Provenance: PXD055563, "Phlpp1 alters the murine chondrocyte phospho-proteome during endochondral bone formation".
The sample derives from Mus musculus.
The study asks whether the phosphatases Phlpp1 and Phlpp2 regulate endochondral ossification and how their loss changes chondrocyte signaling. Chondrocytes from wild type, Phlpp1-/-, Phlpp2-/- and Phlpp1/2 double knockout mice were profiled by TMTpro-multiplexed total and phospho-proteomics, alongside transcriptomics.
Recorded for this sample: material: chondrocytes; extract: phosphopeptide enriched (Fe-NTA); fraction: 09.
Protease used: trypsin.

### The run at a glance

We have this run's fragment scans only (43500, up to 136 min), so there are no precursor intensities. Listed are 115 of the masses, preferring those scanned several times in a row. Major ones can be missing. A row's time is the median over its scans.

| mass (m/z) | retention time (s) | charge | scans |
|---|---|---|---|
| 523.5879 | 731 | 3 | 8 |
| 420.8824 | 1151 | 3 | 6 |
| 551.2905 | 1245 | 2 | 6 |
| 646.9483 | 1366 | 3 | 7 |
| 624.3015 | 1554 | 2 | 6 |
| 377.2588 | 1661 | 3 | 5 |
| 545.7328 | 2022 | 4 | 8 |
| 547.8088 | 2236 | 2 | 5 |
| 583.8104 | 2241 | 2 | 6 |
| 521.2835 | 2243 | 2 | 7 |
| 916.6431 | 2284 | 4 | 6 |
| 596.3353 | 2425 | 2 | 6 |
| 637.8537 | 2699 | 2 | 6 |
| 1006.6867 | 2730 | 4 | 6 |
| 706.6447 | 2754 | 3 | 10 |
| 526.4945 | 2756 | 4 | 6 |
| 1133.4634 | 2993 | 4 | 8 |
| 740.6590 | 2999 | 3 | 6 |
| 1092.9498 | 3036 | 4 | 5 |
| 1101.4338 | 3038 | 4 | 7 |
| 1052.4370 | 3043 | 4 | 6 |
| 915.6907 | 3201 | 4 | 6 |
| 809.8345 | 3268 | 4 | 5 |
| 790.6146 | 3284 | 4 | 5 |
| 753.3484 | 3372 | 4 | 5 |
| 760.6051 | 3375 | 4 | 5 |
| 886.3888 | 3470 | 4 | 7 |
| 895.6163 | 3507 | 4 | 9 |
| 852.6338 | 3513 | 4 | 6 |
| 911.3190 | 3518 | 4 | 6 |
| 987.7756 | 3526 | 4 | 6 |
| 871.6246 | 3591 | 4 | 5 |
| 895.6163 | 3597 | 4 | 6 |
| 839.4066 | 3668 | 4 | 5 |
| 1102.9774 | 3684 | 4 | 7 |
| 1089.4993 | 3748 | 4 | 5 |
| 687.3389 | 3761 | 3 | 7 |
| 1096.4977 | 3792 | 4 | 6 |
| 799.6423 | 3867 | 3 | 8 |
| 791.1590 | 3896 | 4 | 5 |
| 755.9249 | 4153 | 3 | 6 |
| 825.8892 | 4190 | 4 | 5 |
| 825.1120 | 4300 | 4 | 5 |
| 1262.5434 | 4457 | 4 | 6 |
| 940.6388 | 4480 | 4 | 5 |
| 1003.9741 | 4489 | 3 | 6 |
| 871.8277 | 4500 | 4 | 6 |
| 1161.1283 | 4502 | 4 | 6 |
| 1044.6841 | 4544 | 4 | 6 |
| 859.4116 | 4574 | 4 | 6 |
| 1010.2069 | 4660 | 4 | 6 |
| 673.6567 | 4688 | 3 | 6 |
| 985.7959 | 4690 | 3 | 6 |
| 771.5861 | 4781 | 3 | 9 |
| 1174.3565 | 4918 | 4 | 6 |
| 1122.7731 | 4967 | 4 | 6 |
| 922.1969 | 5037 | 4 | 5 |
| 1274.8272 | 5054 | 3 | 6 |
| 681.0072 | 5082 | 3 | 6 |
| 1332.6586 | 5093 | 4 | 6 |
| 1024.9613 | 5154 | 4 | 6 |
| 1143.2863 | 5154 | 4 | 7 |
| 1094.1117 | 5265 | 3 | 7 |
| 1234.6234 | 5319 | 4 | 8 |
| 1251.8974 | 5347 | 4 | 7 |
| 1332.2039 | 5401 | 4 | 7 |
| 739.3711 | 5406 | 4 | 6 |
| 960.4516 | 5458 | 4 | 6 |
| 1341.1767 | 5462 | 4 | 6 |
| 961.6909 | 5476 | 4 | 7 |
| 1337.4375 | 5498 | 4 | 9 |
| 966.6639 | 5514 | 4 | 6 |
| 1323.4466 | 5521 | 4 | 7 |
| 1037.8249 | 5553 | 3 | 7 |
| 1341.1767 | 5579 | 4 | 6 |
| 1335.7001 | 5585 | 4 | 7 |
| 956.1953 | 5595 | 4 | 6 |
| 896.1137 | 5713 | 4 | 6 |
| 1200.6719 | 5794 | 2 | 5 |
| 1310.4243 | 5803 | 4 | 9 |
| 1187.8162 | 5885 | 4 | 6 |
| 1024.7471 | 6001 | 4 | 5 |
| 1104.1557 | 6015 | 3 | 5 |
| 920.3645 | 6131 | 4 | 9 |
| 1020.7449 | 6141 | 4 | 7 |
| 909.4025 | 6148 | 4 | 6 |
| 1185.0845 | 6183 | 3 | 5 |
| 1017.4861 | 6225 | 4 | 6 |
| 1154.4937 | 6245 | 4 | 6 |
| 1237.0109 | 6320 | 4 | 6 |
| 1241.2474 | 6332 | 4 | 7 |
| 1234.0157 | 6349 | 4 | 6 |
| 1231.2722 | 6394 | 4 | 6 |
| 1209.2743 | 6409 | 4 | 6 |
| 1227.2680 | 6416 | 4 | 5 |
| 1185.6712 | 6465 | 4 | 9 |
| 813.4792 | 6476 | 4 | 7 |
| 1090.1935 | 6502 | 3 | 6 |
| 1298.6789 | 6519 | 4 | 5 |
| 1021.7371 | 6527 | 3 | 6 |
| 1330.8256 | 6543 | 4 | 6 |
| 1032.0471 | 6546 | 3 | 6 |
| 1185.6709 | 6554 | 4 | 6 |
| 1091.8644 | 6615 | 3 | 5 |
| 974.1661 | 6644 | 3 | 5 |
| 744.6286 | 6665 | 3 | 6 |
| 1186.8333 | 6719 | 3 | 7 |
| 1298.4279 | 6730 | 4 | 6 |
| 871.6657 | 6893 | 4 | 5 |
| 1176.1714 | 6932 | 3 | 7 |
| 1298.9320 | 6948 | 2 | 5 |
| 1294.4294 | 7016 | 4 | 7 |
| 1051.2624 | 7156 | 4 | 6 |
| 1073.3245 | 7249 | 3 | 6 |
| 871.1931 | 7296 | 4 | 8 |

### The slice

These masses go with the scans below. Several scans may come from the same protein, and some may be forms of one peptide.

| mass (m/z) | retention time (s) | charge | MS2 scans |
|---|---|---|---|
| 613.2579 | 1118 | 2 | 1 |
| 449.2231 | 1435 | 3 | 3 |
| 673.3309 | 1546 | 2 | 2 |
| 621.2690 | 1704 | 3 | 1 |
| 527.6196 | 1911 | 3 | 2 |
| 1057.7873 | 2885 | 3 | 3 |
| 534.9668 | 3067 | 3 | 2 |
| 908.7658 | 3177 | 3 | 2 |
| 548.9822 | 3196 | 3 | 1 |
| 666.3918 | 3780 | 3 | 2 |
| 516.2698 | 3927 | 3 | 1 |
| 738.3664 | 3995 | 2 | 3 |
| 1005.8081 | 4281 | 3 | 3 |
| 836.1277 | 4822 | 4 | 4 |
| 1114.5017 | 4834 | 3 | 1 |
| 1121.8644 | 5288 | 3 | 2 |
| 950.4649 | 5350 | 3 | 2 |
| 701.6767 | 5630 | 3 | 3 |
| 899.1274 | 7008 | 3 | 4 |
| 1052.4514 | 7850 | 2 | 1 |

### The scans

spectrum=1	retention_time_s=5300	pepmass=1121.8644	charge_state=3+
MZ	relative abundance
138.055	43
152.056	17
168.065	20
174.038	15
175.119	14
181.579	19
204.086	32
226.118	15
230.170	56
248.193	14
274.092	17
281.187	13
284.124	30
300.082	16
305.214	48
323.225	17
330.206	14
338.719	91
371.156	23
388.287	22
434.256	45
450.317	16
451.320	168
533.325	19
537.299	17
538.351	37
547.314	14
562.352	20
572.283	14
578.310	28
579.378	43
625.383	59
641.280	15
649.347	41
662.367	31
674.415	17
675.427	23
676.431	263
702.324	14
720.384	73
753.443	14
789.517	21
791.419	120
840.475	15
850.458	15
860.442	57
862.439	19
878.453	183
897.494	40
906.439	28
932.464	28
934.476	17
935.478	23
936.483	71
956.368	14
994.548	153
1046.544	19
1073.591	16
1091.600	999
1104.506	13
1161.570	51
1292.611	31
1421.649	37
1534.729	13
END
ID: [TMTpro]-EGSAAASPADMELDS[Phospho]DVEIPPGSQSSK[TMTpro] - 0.99
Protein: Zinc finger CCHC domain-containing protein 8 (Zcchc8, Q9CYA6)
Assignments:
- 451.320: y1
- 538.351: y2
- 625.383: y3
- 753.443: y4
- 840.475: y5
- 897.494: y6
- 994.548: y7
- 1091.600: y8
- 434.256: b1
- 578.310: b3
- 649.347: b4
- 720.384: b5
- 791.419: b6
- 878.453: b7
- 1046.544: b9
- 1161.570: b10
- 1292.611: b11
- 1421.649: b12
- 1534.729: b13
- 1073.591: y8-H2O
- 537.299: y8-H2O²⁺
- 860.442: b7-H2O
- 850.458: a7
- 284.124: int PAD
- 371.156: int SPAD
- 305.214: intact tag

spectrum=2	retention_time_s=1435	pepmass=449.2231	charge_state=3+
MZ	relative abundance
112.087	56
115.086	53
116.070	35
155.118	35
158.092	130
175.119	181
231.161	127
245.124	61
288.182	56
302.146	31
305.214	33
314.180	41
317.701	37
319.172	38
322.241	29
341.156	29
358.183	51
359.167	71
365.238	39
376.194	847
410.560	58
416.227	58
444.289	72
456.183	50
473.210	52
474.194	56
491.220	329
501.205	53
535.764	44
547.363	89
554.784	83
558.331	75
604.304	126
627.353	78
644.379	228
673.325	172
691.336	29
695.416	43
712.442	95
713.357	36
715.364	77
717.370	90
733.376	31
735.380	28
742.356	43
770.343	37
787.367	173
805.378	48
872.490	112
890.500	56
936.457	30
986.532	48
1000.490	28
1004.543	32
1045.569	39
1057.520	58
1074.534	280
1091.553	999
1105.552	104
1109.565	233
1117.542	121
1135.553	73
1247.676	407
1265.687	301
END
ID: [TMTpro]-RNS[Phospho]LDGGSR - 0.99
Protein: Kinesin-like protein KIF1C (Kif1c, O35071)
Assignments:
- 175.119: y1
- 319.172: y3
- 376.194: y4
- 491.220: y5
- 604.304: y6
- 231.161: b1²⁺
- 288.182: b2²⁺
- 742.356: b3
- 158.092: y1-NH3
- 245.124: y2-NH3
- 302.146: y3-NH3
- 358.183: y4-H2O
- 359.167: y4-NH3
- 473.210: y5-H2O
- 474.194: y5-NH3
- 673.325: y7-H3PO4
- 787.367: y8-H3PO4
- 558.331: b2-NH3
- 644.379: b3-H3PO4
- 872.490: b5-H3PO4
- 986.532: b7-H3PO4
- 547.363: a2
- 112.087: imm(R-NH3)
- 305.214: intact tag

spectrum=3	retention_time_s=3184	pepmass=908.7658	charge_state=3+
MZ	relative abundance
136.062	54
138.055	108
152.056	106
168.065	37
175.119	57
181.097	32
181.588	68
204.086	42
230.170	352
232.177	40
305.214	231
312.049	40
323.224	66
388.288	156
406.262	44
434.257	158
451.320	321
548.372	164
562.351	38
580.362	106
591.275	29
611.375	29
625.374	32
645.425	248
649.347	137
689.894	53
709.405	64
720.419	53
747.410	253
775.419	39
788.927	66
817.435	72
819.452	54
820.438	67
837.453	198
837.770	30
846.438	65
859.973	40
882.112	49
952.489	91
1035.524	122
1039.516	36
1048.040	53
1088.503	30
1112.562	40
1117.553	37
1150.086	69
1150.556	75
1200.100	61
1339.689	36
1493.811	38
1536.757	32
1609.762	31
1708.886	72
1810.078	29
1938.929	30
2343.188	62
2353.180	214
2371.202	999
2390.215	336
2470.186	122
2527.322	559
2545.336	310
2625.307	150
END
ID: [TMTpro]-ETNVS[Phospho]K[TMTpro]EDT[Phospho]DQEEK[TMTpro] - 0.98
Protein: PC4 and SFRS1-interacting protein (Psip1, Q99JF8)
Assignments:
- 451.320: y1
- 580.362: y2
- 709.405: y3
- 952.489: y5
- 434.257: b1
- 649.347: b3
- 562.351: y2-H2O
- 819.452: y4-H2O
- 820.438: y4-NH3
- 1035.524: y6-H3PO4
- 1150.556: y7-H3PO4
- 817.435: b5-H3PO4
- 625.374: b6-H3PO4²⁺
- 689.894: b7-H3PO4²⁺
- 1493.811: b8-H3PO4
- 747.410: b8-H3PO4²⁺
- 1088.503: b13-H3PO4²⁺
- 406.262: a1
- 305.214: intact tag

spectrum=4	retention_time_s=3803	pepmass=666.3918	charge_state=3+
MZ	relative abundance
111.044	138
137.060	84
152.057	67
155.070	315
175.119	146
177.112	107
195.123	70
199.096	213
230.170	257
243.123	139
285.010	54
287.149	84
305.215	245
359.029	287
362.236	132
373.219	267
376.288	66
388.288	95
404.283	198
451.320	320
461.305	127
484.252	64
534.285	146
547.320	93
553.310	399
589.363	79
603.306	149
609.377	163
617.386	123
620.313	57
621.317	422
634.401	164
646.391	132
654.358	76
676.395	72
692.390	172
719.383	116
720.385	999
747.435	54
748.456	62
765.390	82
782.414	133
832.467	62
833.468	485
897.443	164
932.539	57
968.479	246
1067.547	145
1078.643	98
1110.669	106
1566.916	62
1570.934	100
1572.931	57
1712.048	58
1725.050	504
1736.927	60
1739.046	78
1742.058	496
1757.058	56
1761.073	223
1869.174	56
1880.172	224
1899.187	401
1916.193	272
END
ID: [TMTpro]-VNASASS[Phospho]LK[TMTpro]K[TMTpro] - 0.45; [TMTpro]-VNASAS[Phospho]SLK[TMTpro]K[TMTpro] - 0.40
Too few site-determining ions to place the modification firmly.
Protein: Fascin (Fscn1, Q61553)
Assignments (first sequence):
- 451.320: y1
- 404.283: b1
- 589.363: b3
- 676.395: b4
- 747.435: b5
- 748.456: y9-H3PO4²⁺
- 376.288: a1
- 305.215: intact tag

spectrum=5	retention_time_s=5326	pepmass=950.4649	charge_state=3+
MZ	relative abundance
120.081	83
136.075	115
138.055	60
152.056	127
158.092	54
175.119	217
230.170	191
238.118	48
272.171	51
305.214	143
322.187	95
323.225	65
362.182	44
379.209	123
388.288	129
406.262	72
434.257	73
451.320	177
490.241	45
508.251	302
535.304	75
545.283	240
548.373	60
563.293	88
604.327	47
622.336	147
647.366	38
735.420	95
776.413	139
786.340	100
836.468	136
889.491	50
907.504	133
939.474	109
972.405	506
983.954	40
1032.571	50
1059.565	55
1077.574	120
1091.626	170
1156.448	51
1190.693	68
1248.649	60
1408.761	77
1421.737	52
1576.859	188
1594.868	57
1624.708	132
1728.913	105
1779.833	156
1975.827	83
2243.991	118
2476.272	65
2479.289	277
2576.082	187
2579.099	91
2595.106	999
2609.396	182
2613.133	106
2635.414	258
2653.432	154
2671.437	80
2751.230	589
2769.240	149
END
ID: [TMTpro]-TESITATS[Phospho]PASMVGGK[TMTpro]PGS[Phospho]FR - 0.90; [TMTpro]-TESITAT[Phospho]SPASMVGGK[TMTpro]PGS[Phospho]FR - 0.05
Too few site-determining ions to place the modification firmly.
Protein: Insulin receptor substrate 1 (Irs1, P35569)
Assignments (first sequence):
- 175.119: y1
- 322.187: y2
- 406.262: b1
- 535.304: b2
- 622.336: b3
- 735.420: b4
- 836.468: b5
- 907.504: b6
- 158.092: y1-NH3
- 545.283: y5-H3PO4
- 1091.626: y8-H3PO4
- 1190.693: y9-H3PO4
- 1408.761: y11-H3PO4
- 1576.859: y13-H3PO4
- 604.327: b3-H2O
- 889.491: b6-H2O
- 1077.574: b8-H3PO4
- 120.081: imm(F)
- 305.214: intact tag

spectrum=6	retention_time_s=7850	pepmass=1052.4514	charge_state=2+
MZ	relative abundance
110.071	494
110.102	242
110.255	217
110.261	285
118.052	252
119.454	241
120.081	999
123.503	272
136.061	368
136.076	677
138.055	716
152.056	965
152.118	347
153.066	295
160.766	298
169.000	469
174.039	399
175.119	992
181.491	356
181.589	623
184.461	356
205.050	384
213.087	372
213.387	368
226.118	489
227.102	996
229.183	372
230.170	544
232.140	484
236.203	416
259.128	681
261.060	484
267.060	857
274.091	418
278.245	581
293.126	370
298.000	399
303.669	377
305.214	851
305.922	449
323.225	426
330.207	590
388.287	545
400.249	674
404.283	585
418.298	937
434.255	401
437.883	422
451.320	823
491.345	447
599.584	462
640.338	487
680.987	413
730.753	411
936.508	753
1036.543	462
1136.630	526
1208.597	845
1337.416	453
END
ID: no reliable match

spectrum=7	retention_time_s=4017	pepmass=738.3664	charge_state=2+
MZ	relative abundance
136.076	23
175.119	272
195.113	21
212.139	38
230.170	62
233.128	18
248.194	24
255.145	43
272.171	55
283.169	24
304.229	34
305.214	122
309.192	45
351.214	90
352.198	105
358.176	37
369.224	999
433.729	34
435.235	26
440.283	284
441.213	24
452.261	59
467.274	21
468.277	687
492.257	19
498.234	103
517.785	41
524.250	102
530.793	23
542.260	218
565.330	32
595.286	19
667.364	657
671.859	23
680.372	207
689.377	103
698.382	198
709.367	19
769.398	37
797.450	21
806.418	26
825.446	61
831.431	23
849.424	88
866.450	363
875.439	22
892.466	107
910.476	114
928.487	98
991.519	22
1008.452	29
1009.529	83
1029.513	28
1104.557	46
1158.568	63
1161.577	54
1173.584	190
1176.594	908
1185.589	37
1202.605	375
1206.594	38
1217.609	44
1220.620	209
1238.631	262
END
ID: [TMTpro]-YPPYTT[Phospho]PPR - 0.98
Protein: Kinesin-like protein KIF1C (Kif1c, O35071)
Assignments:
- 175.119: y1
- 272.171: y2
- 369.224: y3
- 1008.452: y8
- 468.277: b1
- 565.330: b2
- 825.446: b4
- 255.145: y2-NH3
- 351.214: y3-H2O
- 352.198: y3-NH3
- 452.261: y4-H3PO4
- 910.476: y8-H3PO4
- 1009.529: b6-H3PO4
- 440.283: a1
- 797.450: a4
- 689.377: prec-H3PO4²⁺
- 358.176: int PPY
- 136.076: imm(Y)
- 305.214: intact tag

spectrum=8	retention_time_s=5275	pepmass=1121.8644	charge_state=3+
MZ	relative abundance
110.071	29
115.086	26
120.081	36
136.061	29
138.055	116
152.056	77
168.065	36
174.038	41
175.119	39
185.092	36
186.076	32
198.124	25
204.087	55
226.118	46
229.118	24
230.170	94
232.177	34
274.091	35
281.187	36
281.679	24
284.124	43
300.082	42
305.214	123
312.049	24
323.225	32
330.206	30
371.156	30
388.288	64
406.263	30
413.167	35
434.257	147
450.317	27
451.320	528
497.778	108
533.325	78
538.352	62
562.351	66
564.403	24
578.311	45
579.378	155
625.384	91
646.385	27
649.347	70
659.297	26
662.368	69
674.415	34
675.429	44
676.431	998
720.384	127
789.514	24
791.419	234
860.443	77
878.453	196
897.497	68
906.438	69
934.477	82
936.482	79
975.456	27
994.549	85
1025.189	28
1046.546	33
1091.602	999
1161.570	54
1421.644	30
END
Same precursor as scan 1 and at about the same time. The peaks in common include scan 1's b10, b12, y1, y2, y3, y6, y7 and y8.
ID: [TMTpro]-EGSAAASPADMELDS[Phospho]DVEIPPGSQSSK[TMTpro] - 0.99
Protein: Zinc finger CCHC domain-containing protein 8 (Zcchc8, Q9CYA6)
Assignments:
- 451.320: y1
- 538.352: y2
- 625.384: y3
- 897.497: y6
- 994.549: y7
- 497.778: y7²⁺
- 1091.602: y8
- 434.257: b1
- 578.311: b3
- 649.347: b4
- 720.384: b5
- 791.419: b6
- 878.453: b7
- 1046.546: b9
- 1161.570: b10
- 1421.644: b12
- 860.443: b7-H2O
- 406.263: a1
- 185.092: int SP
- 229.118: int LD
- 284.124: int PAD
- 371.156: int SPAD
- 305.214: intact tag

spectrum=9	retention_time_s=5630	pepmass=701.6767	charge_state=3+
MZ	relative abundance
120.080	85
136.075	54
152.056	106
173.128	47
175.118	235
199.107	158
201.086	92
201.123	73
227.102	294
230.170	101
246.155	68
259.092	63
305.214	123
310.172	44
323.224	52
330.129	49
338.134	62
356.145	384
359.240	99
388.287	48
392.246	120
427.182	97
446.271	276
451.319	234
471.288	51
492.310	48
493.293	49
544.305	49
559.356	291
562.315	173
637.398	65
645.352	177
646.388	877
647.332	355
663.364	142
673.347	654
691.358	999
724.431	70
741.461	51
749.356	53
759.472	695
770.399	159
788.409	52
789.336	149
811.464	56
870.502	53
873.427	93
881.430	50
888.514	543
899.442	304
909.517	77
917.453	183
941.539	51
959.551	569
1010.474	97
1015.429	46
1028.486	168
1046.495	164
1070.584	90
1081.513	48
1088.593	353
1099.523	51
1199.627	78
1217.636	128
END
ID: [TMTpro]-STS[Phospho]EPEEAELSLSLAR - 0.98
Protein: LysM and putative peptidoglycan-binding domain-containing protein 2 (Lysmd2, Q9D7V2)
Assignments:
- 175.118: y1
- 246.155: y2
- 359.240: y3
- 446.271: y4
- 559.356: y5
- 646.388: y6
- 759.472: y7
- 888.514: y8
- 959.551: y9
- 1088.593: y10
- 1217.636: y11
- 392.246: b1
- 493.293: b2
- 789.336: b4
- 1015.429: b6
- 741.461: y7-H2O
- 870.502: y8-H2O
- 941.539: y9-H2O
- 1070.584: y10-H2O
- 1199.627: y11-H2O
- 562.315: b3-H3PO4
- 691.358: b4-H3PO4
- 788.409: b5-H3PO4
- 917.453: b6-H3PO4
- 1046.495: b7-H3PO4
- 173.128: int LS-CO
- 199.107: int EP-CO
- 201.086: int EA
- 201.123: int LS
- 227.102: int EP
- 259.092: int EE
- 330.129: int EEA
- 338.134: int EPE-H2O
- 356.145: int EPE
- 427.182: int PEEA
- 305.214: intact tag

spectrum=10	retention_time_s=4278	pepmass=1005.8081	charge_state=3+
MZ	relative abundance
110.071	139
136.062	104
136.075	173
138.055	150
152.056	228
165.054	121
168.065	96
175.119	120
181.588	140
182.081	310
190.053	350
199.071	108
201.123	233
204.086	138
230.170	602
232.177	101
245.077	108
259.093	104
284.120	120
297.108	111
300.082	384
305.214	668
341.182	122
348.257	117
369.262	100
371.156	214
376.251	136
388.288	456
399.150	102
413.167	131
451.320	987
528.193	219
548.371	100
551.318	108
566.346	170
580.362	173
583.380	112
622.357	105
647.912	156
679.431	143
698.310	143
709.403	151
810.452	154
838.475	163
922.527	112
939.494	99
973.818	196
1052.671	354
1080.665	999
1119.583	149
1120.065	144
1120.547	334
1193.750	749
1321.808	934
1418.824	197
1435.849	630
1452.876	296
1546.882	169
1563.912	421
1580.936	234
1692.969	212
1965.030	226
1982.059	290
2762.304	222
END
ID: [TMTpro]-K[TMTpro]QSQIQNQQS[Phospho]SDLDSDVEDY - 0.35; [TMTpro]-K[TMTpro]QSQIQNQQSS[Phospho]DLDSDVEDY - 0.30; [TMTpro]-K[TMTpro]QSQIQNQQSSDLDS[Phospho]DVEDY - 0.25
Too few site-determining ions to place the modification firmly.
Protein: DNA ligase 1 (Lig1, P37913)
Assignments (first sequence):
- 182.081: y1
- 297.108: y2
- 369.262: b1²⁺
- 1080.665: b4
- 1193.750: b5
- 1321.808: b6
- 1435.849: b7
- 1563.912: b8
- 1418.824: b7-NH3
- 1546.882: b8-NH3
- 1052.671: a4
- 136.075: imm(Y)
- 305.214: intact tag

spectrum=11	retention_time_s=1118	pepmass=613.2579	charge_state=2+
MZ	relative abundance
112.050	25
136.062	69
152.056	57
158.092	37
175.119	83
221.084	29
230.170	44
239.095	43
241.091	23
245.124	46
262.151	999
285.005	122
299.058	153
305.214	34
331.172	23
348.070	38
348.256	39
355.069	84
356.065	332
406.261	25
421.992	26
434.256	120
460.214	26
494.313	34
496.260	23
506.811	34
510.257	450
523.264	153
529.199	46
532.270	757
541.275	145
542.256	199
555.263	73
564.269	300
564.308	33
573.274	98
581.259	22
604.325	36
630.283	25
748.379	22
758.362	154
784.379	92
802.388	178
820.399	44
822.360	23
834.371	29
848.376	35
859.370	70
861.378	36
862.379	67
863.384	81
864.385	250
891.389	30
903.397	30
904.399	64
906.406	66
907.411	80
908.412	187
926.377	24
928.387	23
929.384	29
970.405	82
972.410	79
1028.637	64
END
ID: [TMTpro]-ETS[Phospho]M[Oxidation]DSR - 0.60; [TMTpro]-ET[Phospho]SM[Oxidation]DSR - 0.35
Too few site-determining ions to place the modification firmly.
Protein: PC4 and SFRS1-interacting protein (Psip1, Q99JF8)
Assignments (first sequence):
- 175.119: y1
- 262.151: y2
- 434.256: b1
- 158.092: y1-NH3
- 245.124: y2-NH3
- 460.214: y4-CH4SO
- 604.325: b3-H3PO4
- 406.261: a1
- 564.269: prec-H3PO4²⁺
- 581.259: prec-CH4SO²⁺
- 305.214: intact tag

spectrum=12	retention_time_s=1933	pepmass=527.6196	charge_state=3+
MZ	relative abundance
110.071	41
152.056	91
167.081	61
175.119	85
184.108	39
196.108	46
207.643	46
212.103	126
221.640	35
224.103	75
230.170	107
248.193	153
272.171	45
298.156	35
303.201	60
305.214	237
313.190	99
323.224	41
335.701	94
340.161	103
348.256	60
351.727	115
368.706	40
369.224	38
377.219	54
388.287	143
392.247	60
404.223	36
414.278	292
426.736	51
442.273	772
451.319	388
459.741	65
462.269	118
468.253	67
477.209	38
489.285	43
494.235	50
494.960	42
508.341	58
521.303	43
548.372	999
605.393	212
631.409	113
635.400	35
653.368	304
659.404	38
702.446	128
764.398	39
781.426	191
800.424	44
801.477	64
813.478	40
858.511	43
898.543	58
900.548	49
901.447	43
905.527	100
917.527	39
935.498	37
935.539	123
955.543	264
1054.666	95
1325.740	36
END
ID: [TMTpro]-HPNQAT[Phospho]PK[TMTpro] - 0.99
Protein: Enhancer of mRNA-decapping protein 3 (Edc3, Q8K2D3)
Assignments:
- 451.319: y1
- 548.372: y2
- 800.424: y4
- 442.273: b1
- 221.640: b1²⁺
- 653.368: b3
- 781.426: b4
- 426.736: b5²⁺
- 631.409: y3-H3PO4
- 702.446: y4-H3PO4
- 351.727: y4-H3PO4²⁺
- 521.303: y7-H3PO4²⁺
- 764.398: b4-NH3
- 935.498: b6-H3PO4
- 468.253: b6-H3PO4²⁺
- 414.278: a1
- 494.960: prec-H3PO4³⁺
- 184.108: int PN-CO
- 212.103: int PN
- 340.161: int PNQ
- 110.071: imm(H)
- 305.214: intact tag

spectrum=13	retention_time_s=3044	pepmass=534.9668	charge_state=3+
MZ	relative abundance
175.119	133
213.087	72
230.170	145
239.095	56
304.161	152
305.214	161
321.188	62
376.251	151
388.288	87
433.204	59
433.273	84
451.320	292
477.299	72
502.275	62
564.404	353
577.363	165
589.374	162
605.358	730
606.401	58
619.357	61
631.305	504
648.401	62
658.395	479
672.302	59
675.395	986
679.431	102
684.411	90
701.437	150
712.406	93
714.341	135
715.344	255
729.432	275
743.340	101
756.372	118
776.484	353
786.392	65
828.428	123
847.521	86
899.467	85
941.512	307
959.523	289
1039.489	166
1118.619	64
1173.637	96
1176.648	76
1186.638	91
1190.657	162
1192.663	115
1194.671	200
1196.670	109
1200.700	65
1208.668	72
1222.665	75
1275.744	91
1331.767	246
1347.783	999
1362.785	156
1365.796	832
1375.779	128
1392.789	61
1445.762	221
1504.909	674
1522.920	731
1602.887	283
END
ID: [TMTpro]-QRS[Phospho]APDLK[TMTpro] - 0.99
Protein: Kinesin-like protein KIF1C (Kif1c, O35071)
Assignments:
- 451.320: y1
- 564.404: y2
- 679.431: y3
- 776.484: y4
- 847.521: y5
- 433.273: b1
- 589.374: b2
- 756.372: b3
- 1039.489: b6
- 658.395: b3-H3PO4
- 729.432: b4-H3PO4
- 941.512: b6-H3PO4
- 1602.887: prec
- 305.214: intact tag

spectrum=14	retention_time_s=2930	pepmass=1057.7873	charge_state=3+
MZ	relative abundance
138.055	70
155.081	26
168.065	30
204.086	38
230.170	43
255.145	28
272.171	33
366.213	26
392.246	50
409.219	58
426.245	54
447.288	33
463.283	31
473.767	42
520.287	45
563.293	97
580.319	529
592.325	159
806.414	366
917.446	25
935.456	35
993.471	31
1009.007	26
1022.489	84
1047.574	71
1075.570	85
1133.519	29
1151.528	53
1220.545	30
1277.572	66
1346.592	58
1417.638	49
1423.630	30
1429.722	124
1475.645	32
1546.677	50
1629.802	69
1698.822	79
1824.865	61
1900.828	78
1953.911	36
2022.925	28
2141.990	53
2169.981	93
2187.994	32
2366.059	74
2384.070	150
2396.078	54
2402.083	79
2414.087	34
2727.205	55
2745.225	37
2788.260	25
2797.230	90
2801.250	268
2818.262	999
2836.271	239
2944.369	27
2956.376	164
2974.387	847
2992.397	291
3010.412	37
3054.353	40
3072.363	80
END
ID: [TMTpro]-SAEPTREPGAEAES[Phospho]GS[Phospho]ESEPEPGPGPR - 0.99
Protein: Protein unc-119 homolog A (Unc119, Q9Z2R6)
Assignments:
- 272.171: y2
- 426.245: y4
- 580.319: y6
- 806.414: y8
- 935.456: y9
- 1022.489: y10
- 1151.528: y11
- 392.246: b1
- 463.283: b2
- 592.325: b3
- 473.767: b6²⁺
- 1075.570: b7
- 1429.722: b11
- 1629.802: b13
- 255.145: y2-NH3
- 409.219: y4-NH3
- 563.293: y6-NH3
- 917.446: y9-H2O
- 1133.519: y11-H2O
- 1220.545: y12-H3PO4
- 1277.572: y13-H3PO4
- 1698.822: b14-H3PO4
- 1047.574: a7

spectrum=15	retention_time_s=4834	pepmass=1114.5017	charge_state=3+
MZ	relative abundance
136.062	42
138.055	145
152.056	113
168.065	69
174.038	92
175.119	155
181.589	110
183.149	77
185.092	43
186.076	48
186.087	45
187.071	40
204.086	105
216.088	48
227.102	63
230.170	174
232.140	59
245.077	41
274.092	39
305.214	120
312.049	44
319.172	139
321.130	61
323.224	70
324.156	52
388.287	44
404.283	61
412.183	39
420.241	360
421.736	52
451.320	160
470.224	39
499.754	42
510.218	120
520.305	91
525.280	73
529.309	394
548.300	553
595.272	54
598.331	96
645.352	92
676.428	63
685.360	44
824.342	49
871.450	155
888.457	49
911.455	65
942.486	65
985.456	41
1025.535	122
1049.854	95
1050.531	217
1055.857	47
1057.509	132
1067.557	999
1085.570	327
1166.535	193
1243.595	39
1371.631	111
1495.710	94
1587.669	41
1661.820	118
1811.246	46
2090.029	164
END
ID: [TMTpro]-DQPPEADGQELPLEAS[Phospho]DPESRS[Phospho]PLSGR - 0.95
Protein: Calcium/calmodulin-dependent protein kinase kinase 2 (Camkk2, Q8C078)
Assignments:
- 175.119: y1
- 232.140: y2
- 319.172: y3
- 529.309: y5
- 470.224: y8²⁺
- 420.241: b1
- 548.300: b2
- 645.352: b3
- 871.450: b5
- 942.486: b6
- 1057.509: b7
- 1371.631: b10
- 598.331: y6-H3PO4
- 1067.557: y10-H3PO4
- 520.305: a2
- 186.087: int GQ
- 187.071: int AD
- 227.102: int PE
- 324.156: int PPE
- 510.218: int PPEAD
- 305.214: intact tag

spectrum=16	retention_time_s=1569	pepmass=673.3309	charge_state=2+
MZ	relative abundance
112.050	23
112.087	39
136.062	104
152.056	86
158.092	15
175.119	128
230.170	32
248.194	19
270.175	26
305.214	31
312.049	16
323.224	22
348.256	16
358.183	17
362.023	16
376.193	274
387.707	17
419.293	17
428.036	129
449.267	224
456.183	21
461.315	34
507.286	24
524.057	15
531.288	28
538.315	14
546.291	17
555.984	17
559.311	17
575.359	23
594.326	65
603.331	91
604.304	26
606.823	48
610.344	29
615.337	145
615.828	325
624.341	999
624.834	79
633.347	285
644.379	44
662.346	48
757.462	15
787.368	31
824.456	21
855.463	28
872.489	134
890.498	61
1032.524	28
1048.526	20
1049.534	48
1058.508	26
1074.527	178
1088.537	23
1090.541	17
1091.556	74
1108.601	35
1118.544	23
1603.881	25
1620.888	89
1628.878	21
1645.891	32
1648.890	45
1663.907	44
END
Same neutral mass as scan 2, in a different charge state, but 2 min later. Recurring here: that scan's y1, y4 and y6.
ID: [TMTpro]-RNS[Phospho]LDGGSR - 0.99
Protein: Kinesin-like protein KIF1C (Kif1c, O35071)
Assignments:
- 175.119: y1
- 376.193: y4
- 604.304: y6
- 461.315: b1
- 575.359: b2
- 158.092: y1-NH3
- 358.183: y4-H2O
- 787.368: y8-H3PO4
- 644.379: b3-H3PO4
- 757.462: b4-H3PO4
- 872.489: b5-H3PO4
- 624.341: prec-H3PO4²⁺
- 112.087: imm(R-NH3)
- 305.214: intact tag

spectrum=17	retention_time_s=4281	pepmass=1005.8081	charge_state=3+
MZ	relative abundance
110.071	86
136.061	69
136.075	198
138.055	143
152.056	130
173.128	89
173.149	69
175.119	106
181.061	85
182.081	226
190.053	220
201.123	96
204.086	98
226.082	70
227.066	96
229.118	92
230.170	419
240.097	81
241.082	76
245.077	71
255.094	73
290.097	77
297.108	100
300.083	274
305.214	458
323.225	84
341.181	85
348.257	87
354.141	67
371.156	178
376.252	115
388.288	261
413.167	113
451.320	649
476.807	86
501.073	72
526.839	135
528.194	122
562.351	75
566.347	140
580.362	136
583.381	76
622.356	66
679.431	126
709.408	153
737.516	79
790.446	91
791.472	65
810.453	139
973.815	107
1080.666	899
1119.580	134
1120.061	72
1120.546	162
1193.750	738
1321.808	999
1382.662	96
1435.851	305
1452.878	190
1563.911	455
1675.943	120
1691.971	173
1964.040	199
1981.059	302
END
ID: [TMTpro]-K[TMTpro]QSQIQNQQSSDLDS[Phospho]DVEDY - 0.80; [TMTpro]-K[TMTpro]QSQIQNQQSS[Phospho]DLDSDVEDY - 0.10; [TMTpro]-K[TMTpro]QSQIQNQQS[Phospho]SDLDSDVEDY - 0.10
Too few site-determining ions to place the modification firmly.
Protein: DNA ligase 1 (Lig1, P37913)
Assignments (first sequence):
- 182.081: y1
- 297.108: y2
- 737.516: b1
- 476.807: b3²⁺
- 1080.666: b4
- 1193.750: b5
- 1321.808: b6
- 1435.851: b7
- 1563.911: b8
- 1691.971: b9
- 1981.059: b12
- 1964.040: b12-NH3
- 201.123: int DL-CO
- 227.066: int ED-H2O
- 229.118: int DL
- 245.077: int ED
- 290.097: int SSD
- 136.075: imm(Y)
- 305.214: intact tag

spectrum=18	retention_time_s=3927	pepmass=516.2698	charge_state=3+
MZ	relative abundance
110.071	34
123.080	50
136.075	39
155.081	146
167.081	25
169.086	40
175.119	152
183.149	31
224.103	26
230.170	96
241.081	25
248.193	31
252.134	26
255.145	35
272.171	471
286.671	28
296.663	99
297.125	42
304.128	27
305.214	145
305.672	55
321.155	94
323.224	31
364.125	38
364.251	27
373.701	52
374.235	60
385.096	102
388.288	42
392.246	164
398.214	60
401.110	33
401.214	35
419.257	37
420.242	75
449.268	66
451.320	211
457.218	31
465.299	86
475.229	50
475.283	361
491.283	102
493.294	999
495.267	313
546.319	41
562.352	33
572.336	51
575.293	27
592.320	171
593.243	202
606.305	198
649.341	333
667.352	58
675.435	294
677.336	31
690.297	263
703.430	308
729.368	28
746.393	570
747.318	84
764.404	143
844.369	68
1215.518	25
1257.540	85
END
ID: [TMTpro]-STPLPGPPGS[Phospho]PR - 0.99
Protein: Serine/threonine-protein kinase BRSK1 (Brsk1, Q5RJI5)
Assignments:
- 175.119: y1
- 272.171: y2
- 593.243: y5
- 297.125: y5²⁺
- 690.297: y6
- 747.318: y7
- 844.369: y8
- 392.246: b1
- 493.294: b2
- 703.430: b4
- 255.145: y2-NH3
- 398.214: y4-H3PO4
- 495.267: y5-H3PO4
- 592.320: y6-H3PO4
- 296.663: y6-H3PO4²⁺
- 649.341: y7-H3PO4
- 746.393: y8-H3PO4
- 373.701: y8-H3PO4²⁺
- 475.283: b2-H2O
- 572.336: b3-H2O
- 364.251: a1
- 465.299: a2
- 562.352: a3
- 675.435: a4
- 155.081: int PG
- 252.134: int PGP
- 305.214: intact tag

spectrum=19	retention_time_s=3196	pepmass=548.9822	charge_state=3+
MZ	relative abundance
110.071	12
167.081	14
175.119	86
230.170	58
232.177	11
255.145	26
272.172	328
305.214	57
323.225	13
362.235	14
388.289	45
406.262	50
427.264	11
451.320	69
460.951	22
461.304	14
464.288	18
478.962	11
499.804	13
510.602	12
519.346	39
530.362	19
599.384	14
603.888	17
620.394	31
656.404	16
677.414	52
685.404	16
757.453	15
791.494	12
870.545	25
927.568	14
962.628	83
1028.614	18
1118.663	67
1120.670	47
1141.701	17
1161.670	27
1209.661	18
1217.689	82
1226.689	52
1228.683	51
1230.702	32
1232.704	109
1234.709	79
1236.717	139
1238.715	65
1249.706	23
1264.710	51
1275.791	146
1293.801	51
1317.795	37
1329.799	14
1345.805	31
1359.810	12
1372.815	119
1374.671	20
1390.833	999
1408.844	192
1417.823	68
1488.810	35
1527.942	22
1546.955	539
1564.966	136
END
ID: [TMTpro]-TLTGPK[TMTpro]S[Phospho]PR - 0.99
Protein: Centrosomal protein of 120 kDa (Cep120, Q7TSG1)
Assignments:
- 175.119: y1
- 272.172: y2
- 406.262: b1
- 519.346: b2
- 620.394: b3
- 677.414: b4
- 603.888: b6²⁺
- 255.145: y2-NH3
- 870.545: y5-H3PO4
- 927.568: y6-H3PO4
- 464.288: y6-H3PO4²⁺
- 1028.614: y7-H3PO4
- 1141.701: y8-H3PO4
- 1275.791: b7-H3PO4
- 305.214: intact tag

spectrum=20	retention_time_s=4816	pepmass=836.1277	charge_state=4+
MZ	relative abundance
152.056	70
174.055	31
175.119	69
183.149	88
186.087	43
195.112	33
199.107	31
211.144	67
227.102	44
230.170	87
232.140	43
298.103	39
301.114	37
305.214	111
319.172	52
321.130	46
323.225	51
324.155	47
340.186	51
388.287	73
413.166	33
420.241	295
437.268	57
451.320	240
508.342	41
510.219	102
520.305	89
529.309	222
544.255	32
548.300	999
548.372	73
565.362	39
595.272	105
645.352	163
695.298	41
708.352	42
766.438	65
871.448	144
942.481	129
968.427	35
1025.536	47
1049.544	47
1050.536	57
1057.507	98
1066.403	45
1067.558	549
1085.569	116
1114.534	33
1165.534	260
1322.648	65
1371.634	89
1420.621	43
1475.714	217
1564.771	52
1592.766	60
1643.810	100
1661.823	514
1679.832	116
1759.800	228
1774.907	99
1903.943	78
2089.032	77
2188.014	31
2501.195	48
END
Same neutral mass as scan 15, in a different charge state and at about the same time. Recurring here: scan 15's b5, b6, b7, b10, y1, y2, y3 and y5.
ID: [TMTpro]-DQPPEADGQELPLEAS[Phospho]DPESRS[Phospho]PLSGR - 0.80; [TMTpro]-DQPPEADGQELPLEAS[Phospho]DPES[Phospho]RSPLSGR - 0.20
Too few site-determining ions to place the modification firmly.
Protein: Calcium/calmodulin-dependent protein kinase kinase 2 (Camkk2, Q8C078)
Assignments (first sequence):
- 175.119: y1
- 232.140: y2
- 319.172: y3
- 529.309: y5
- 1165.534: y10
- 420.241: b1
- 548.300: b2
- 645.352: b3
- 871.448: b5
- 942.481: b6
- 1057.507: b7
- 1114.534: b8
- 1371.634: b10
- 1067.558: y10-H3PO4
- 1420.621: y13-H3PO4
- 1759.800: y16-H3PO4
- 520.305: a2
- 183.149: int LP-CO
- 186.087: int GQ
- 195.112: int PP
- 199.107: int PE-CO
- 211.144: int LP
- 227.102: int PE
- 301.114: int DGQ
- 324.155: int PPE
- 340.186: int ELP
- 413.166: int PEAD
- 510.219: int PPEAD
- 305.214: intact tag

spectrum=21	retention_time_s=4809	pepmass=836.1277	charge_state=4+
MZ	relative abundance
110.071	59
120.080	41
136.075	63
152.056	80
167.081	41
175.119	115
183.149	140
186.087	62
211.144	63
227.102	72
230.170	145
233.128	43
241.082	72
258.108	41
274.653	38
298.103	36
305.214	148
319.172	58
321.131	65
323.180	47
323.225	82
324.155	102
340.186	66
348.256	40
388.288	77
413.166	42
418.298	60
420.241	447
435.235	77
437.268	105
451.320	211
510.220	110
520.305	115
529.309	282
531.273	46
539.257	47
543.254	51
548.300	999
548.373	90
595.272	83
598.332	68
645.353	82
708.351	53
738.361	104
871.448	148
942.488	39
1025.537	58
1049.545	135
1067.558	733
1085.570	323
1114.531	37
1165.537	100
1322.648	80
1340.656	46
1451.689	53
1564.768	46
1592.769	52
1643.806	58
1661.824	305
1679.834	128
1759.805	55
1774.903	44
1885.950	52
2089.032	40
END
The same neutral mass as scan 15, at another charge and at about the same time. Shared peaks include that scan's b1, b2, b3, b5, b6, y1, y3 and y5.
ID: [TMTpro]-DQPPEADGQELPLEAS[Phospho]DPESRS[Phospho]PLSGR - 0.85; anything else - 0.15
Protein: Calcium/calmodulin-dependent protein kinase kinase 2 (Camkk2, Q8C078)
Assignments:
- 175.119: y1
- 319.172: y3
- 529.309: y5
- 1165.537: y10
- 420.241: b1
- 548.300: b2
- 645.353: b3
- 871.448: b5
- 942.488: b6
- 1114.531: b8
- 598.332: y6-H3PO4
- 1067.558: y10-H3PO4
- 1759.805: y16-H3PO4
- 531.273: b2-NH3
- 520.305: a2
- 183.149: int LP-CO
- 186.087: int GQ
- 211.144: int LP
- 227.102: int PE
- 258.108: int QE
- 324.155: int PPE
- 340.186: int ELP
- 413.166: int PEAD
- 510.220: int PPEAD
- 305.214: intact tag

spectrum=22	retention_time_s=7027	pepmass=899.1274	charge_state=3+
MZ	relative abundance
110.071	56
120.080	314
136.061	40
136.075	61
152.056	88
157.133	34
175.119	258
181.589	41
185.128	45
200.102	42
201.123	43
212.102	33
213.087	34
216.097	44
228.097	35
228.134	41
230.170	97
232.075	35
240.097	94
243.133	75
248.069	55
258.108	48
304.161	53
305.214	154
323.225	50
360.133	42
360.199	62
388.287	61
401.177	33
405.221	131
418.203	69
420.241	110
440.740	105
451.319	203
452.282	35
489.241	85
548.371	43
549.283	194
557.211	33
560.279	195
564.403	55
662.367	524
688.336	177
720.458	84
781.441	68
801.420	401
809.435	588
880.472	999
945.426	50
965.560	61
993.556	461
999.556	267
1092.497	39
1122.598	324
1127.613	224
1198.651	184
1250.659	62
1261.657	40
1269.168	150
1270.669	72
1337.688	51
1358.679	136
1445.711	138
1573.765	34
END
ID: [TMTpro]-DELFALEQSC[Carbamidomethyl]AQVVLQAANER - 0.99
Protein: Fascin (Fscn1, Q61553)
Assignments:
- 175.119: y1
- 304.161: y2
- 418.203: y3
- 489.241: y4
- 560.279: y5
- 688.336: y6
- 801.420: y7
- 999.556: y9
- 1127.613: y10
- 1198.651: y11
- 1358.679: y12
- 1445.711: y13
- 1573.765: y14
- 420.241: b1
- 549.283: b2
- 662.367: b3
- 809.435: b4
- 880.472: b5
- 993.556: b6
- 1122.598: b7
- 1250.659: b8
- 1337.688: b9
- 401.177: y3-NH3
- 781.441: a4
- 965.560: a6
- 157.133: int AL-CO
- 185.128: int AL
- 200.102: int AQ
- 216.097: int QS
- 228.134: int QV
- 232.075: int C[Carbamidomethyl]A
- 240.097: int EQ-H2O
- 243.133: int EL
- 248.069: int SC[Carbamidomethyl]
- 258.108: int EQ
- 360.133: int C[Carbamidomethyl]AQ
- 120.080: imm(F)
- 305.214: intact tag

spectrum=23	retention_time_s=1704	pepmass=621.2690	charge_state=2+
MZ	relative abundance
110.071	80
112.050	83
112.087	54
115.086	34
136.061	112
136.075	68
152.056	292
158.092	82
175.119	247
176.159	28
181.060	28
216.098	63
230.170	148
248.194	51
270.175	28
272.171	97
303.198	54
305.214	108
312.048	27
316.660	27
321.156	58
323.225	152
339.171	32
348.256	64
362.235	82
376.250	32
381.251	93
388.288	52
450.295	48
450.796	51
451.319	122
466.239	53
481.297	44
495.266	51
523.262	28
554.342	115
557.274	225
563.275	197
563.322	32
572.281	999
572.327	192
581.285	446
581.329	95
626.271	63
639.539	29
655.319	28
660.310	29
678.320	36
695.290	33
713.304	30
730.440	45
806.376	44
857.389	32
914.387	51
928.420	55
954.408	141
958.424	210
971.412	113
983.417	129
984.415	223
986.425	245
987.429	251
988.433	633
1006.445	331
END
ID: [TMTpro]-GS[Phospho]SC[Carbamidomethyl]QYR - 0.80; [TMTpro]-GSS[Phospho]C[Carbamidomethyl]QYR - 0.20
Too few site-determining ions to place the modification firmly.
Protein: Disintegrin and metalloproteinase domain-containing protein 15 (Adam15, O88839)
Assignments (first sequence):
- 175.119: y1
- 466.239: y3
- 626.271: y4
- 713.304: y5
- 362.235: b1
- 158.092: y1-NH3
- 321.156: y2-NH3
- 695.290: y5-H2O
- 678.320: b4-H3PO4
- 806.376: b5-H3PO4
- 572.281: prec-H3PO4²⁺
- 112.087: imm(R-NH3)
- 136.075: imm(Y)
- 305.214: intact tag

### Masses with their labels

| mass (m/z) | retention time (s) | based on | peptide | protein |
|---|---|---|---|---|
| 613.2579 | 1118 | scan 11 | [TMTpro]-ETS[Phospho]M[Oxidation]DSR (site uncertain) | Psip1 |
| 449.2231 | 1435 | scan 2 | [TMTpro]-RNS[Phospho]LDGGSR | Kif1c |
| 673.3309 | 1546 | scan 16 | [TMTpro]-RNS[Phospho]LDGGSR | Kif1c |
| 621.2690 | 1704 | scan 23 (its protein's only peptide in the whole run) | [TMTpro]-GS[Phospho]SC[Carbamidomethyl]QYR (site uncertain) | Adam15 (rests on one peptide) |
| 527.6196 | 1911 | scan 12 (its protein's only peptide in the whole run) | [TMTpro]-HPNQAT[Phospho]PK[TMTpro] | Edc3 (rests on one peptide) |
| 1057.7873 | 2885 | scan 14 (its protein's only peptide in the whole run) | [TMTpro]-SAEPTREPGAEAES[Phospho]GS[Phospho]ESEPEPGPGPR | Unc119 (rests on one peptide) |
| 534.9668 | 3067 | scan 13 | [TMTpro]-QRS[Phospho]APDLK[TMTpro] | Kif1c |
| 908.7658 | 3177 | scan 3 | [TMTpro]-ETNVS[Phospho]K[TMTpro]EDT[Phospho]DQEEK[TMTpro] | Psip1 |
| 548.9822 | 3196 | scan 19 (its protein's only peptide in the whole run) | [TMTpro]-TLTGPK[TMTpro]S[Phospho]PR | Cep120 (rests on one peptide) |
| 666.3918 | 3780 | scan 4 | [TMTpro]-VNASASS[Phospho]LK[TMTpro]K[TMTpro] (site uncertain) | Fscn1 |
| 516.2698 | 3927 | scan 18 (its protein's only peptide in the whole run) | [TMTpro]-STPLPGPPGS[Phospho]PR | Brsk1 (rests on one peptide) |
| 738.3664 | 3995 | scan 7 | [TMTpro]-YPPYTT[Phospho]PPR | Kif1c |
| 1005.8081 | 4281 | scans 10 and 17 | [TMTpro]-K[TMTpro]QSQIQNQQSSDLDS[Phospho]DVEDY (site uncertain) | Lig1 |
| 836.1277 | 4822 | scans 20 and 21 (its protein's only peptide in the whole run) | [TMTpro]-DQPPEADGQELPLEAS[Phospho]DPESRS[Phospho]PLSGR | Camkk2 (rests on one peptide) |
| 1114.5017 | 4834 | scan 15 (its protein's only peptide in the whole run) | [TMTpro]-DQPPEADGQELPLEAS[Phospho]DPESRS[Phospho]PLSGR | Camkk2 (rests on one peptide) |
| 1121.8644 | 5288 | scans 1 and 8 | [TMTpro]-EGSAAASPADMELDS[Phospho]DVEIPPGSQSSK[TMTpro] | Zcchc8 |
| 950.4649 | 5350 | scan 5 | [TMTpro]-TESITATS[Phospho]PASMVGGK[TMTpro]PGS[Phospho]FR (site uncertain) | Irs1 |
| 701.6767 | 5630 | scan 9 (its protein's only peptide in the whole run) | [TMTpro]-STS[Phospho]EPEEAELSLSLAR | Lysmd2 (rests on one peptide) |
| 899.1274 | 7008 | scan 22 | [TMTpro]-DELFALEQSC[Carbamidomethyl]AQVVLQAANER | Fscn1 |
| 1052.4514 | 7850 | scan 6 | unknown | - |

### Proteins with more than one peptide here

- Scans 2, 7, 13 and 16: 3 peptides of Kinesin-like protein KIF1C (Kif1c, O35071). These scans cover residues 1029-1037, 1075-1083 and 1087-1094 of its 1100 residues.
- Scans 3 and 11: 2 peptides of PC4 and SFRS1-interacting protein (Psip1, Q99JF8). These scans cover residues 114-127 and 343-349 of its 528 residues.
- Scans 4 and 22: 2 peptides of Fascin (Fscn1, Q61553). These scans cover residues 33-42 and 251-271 of its 493 residues.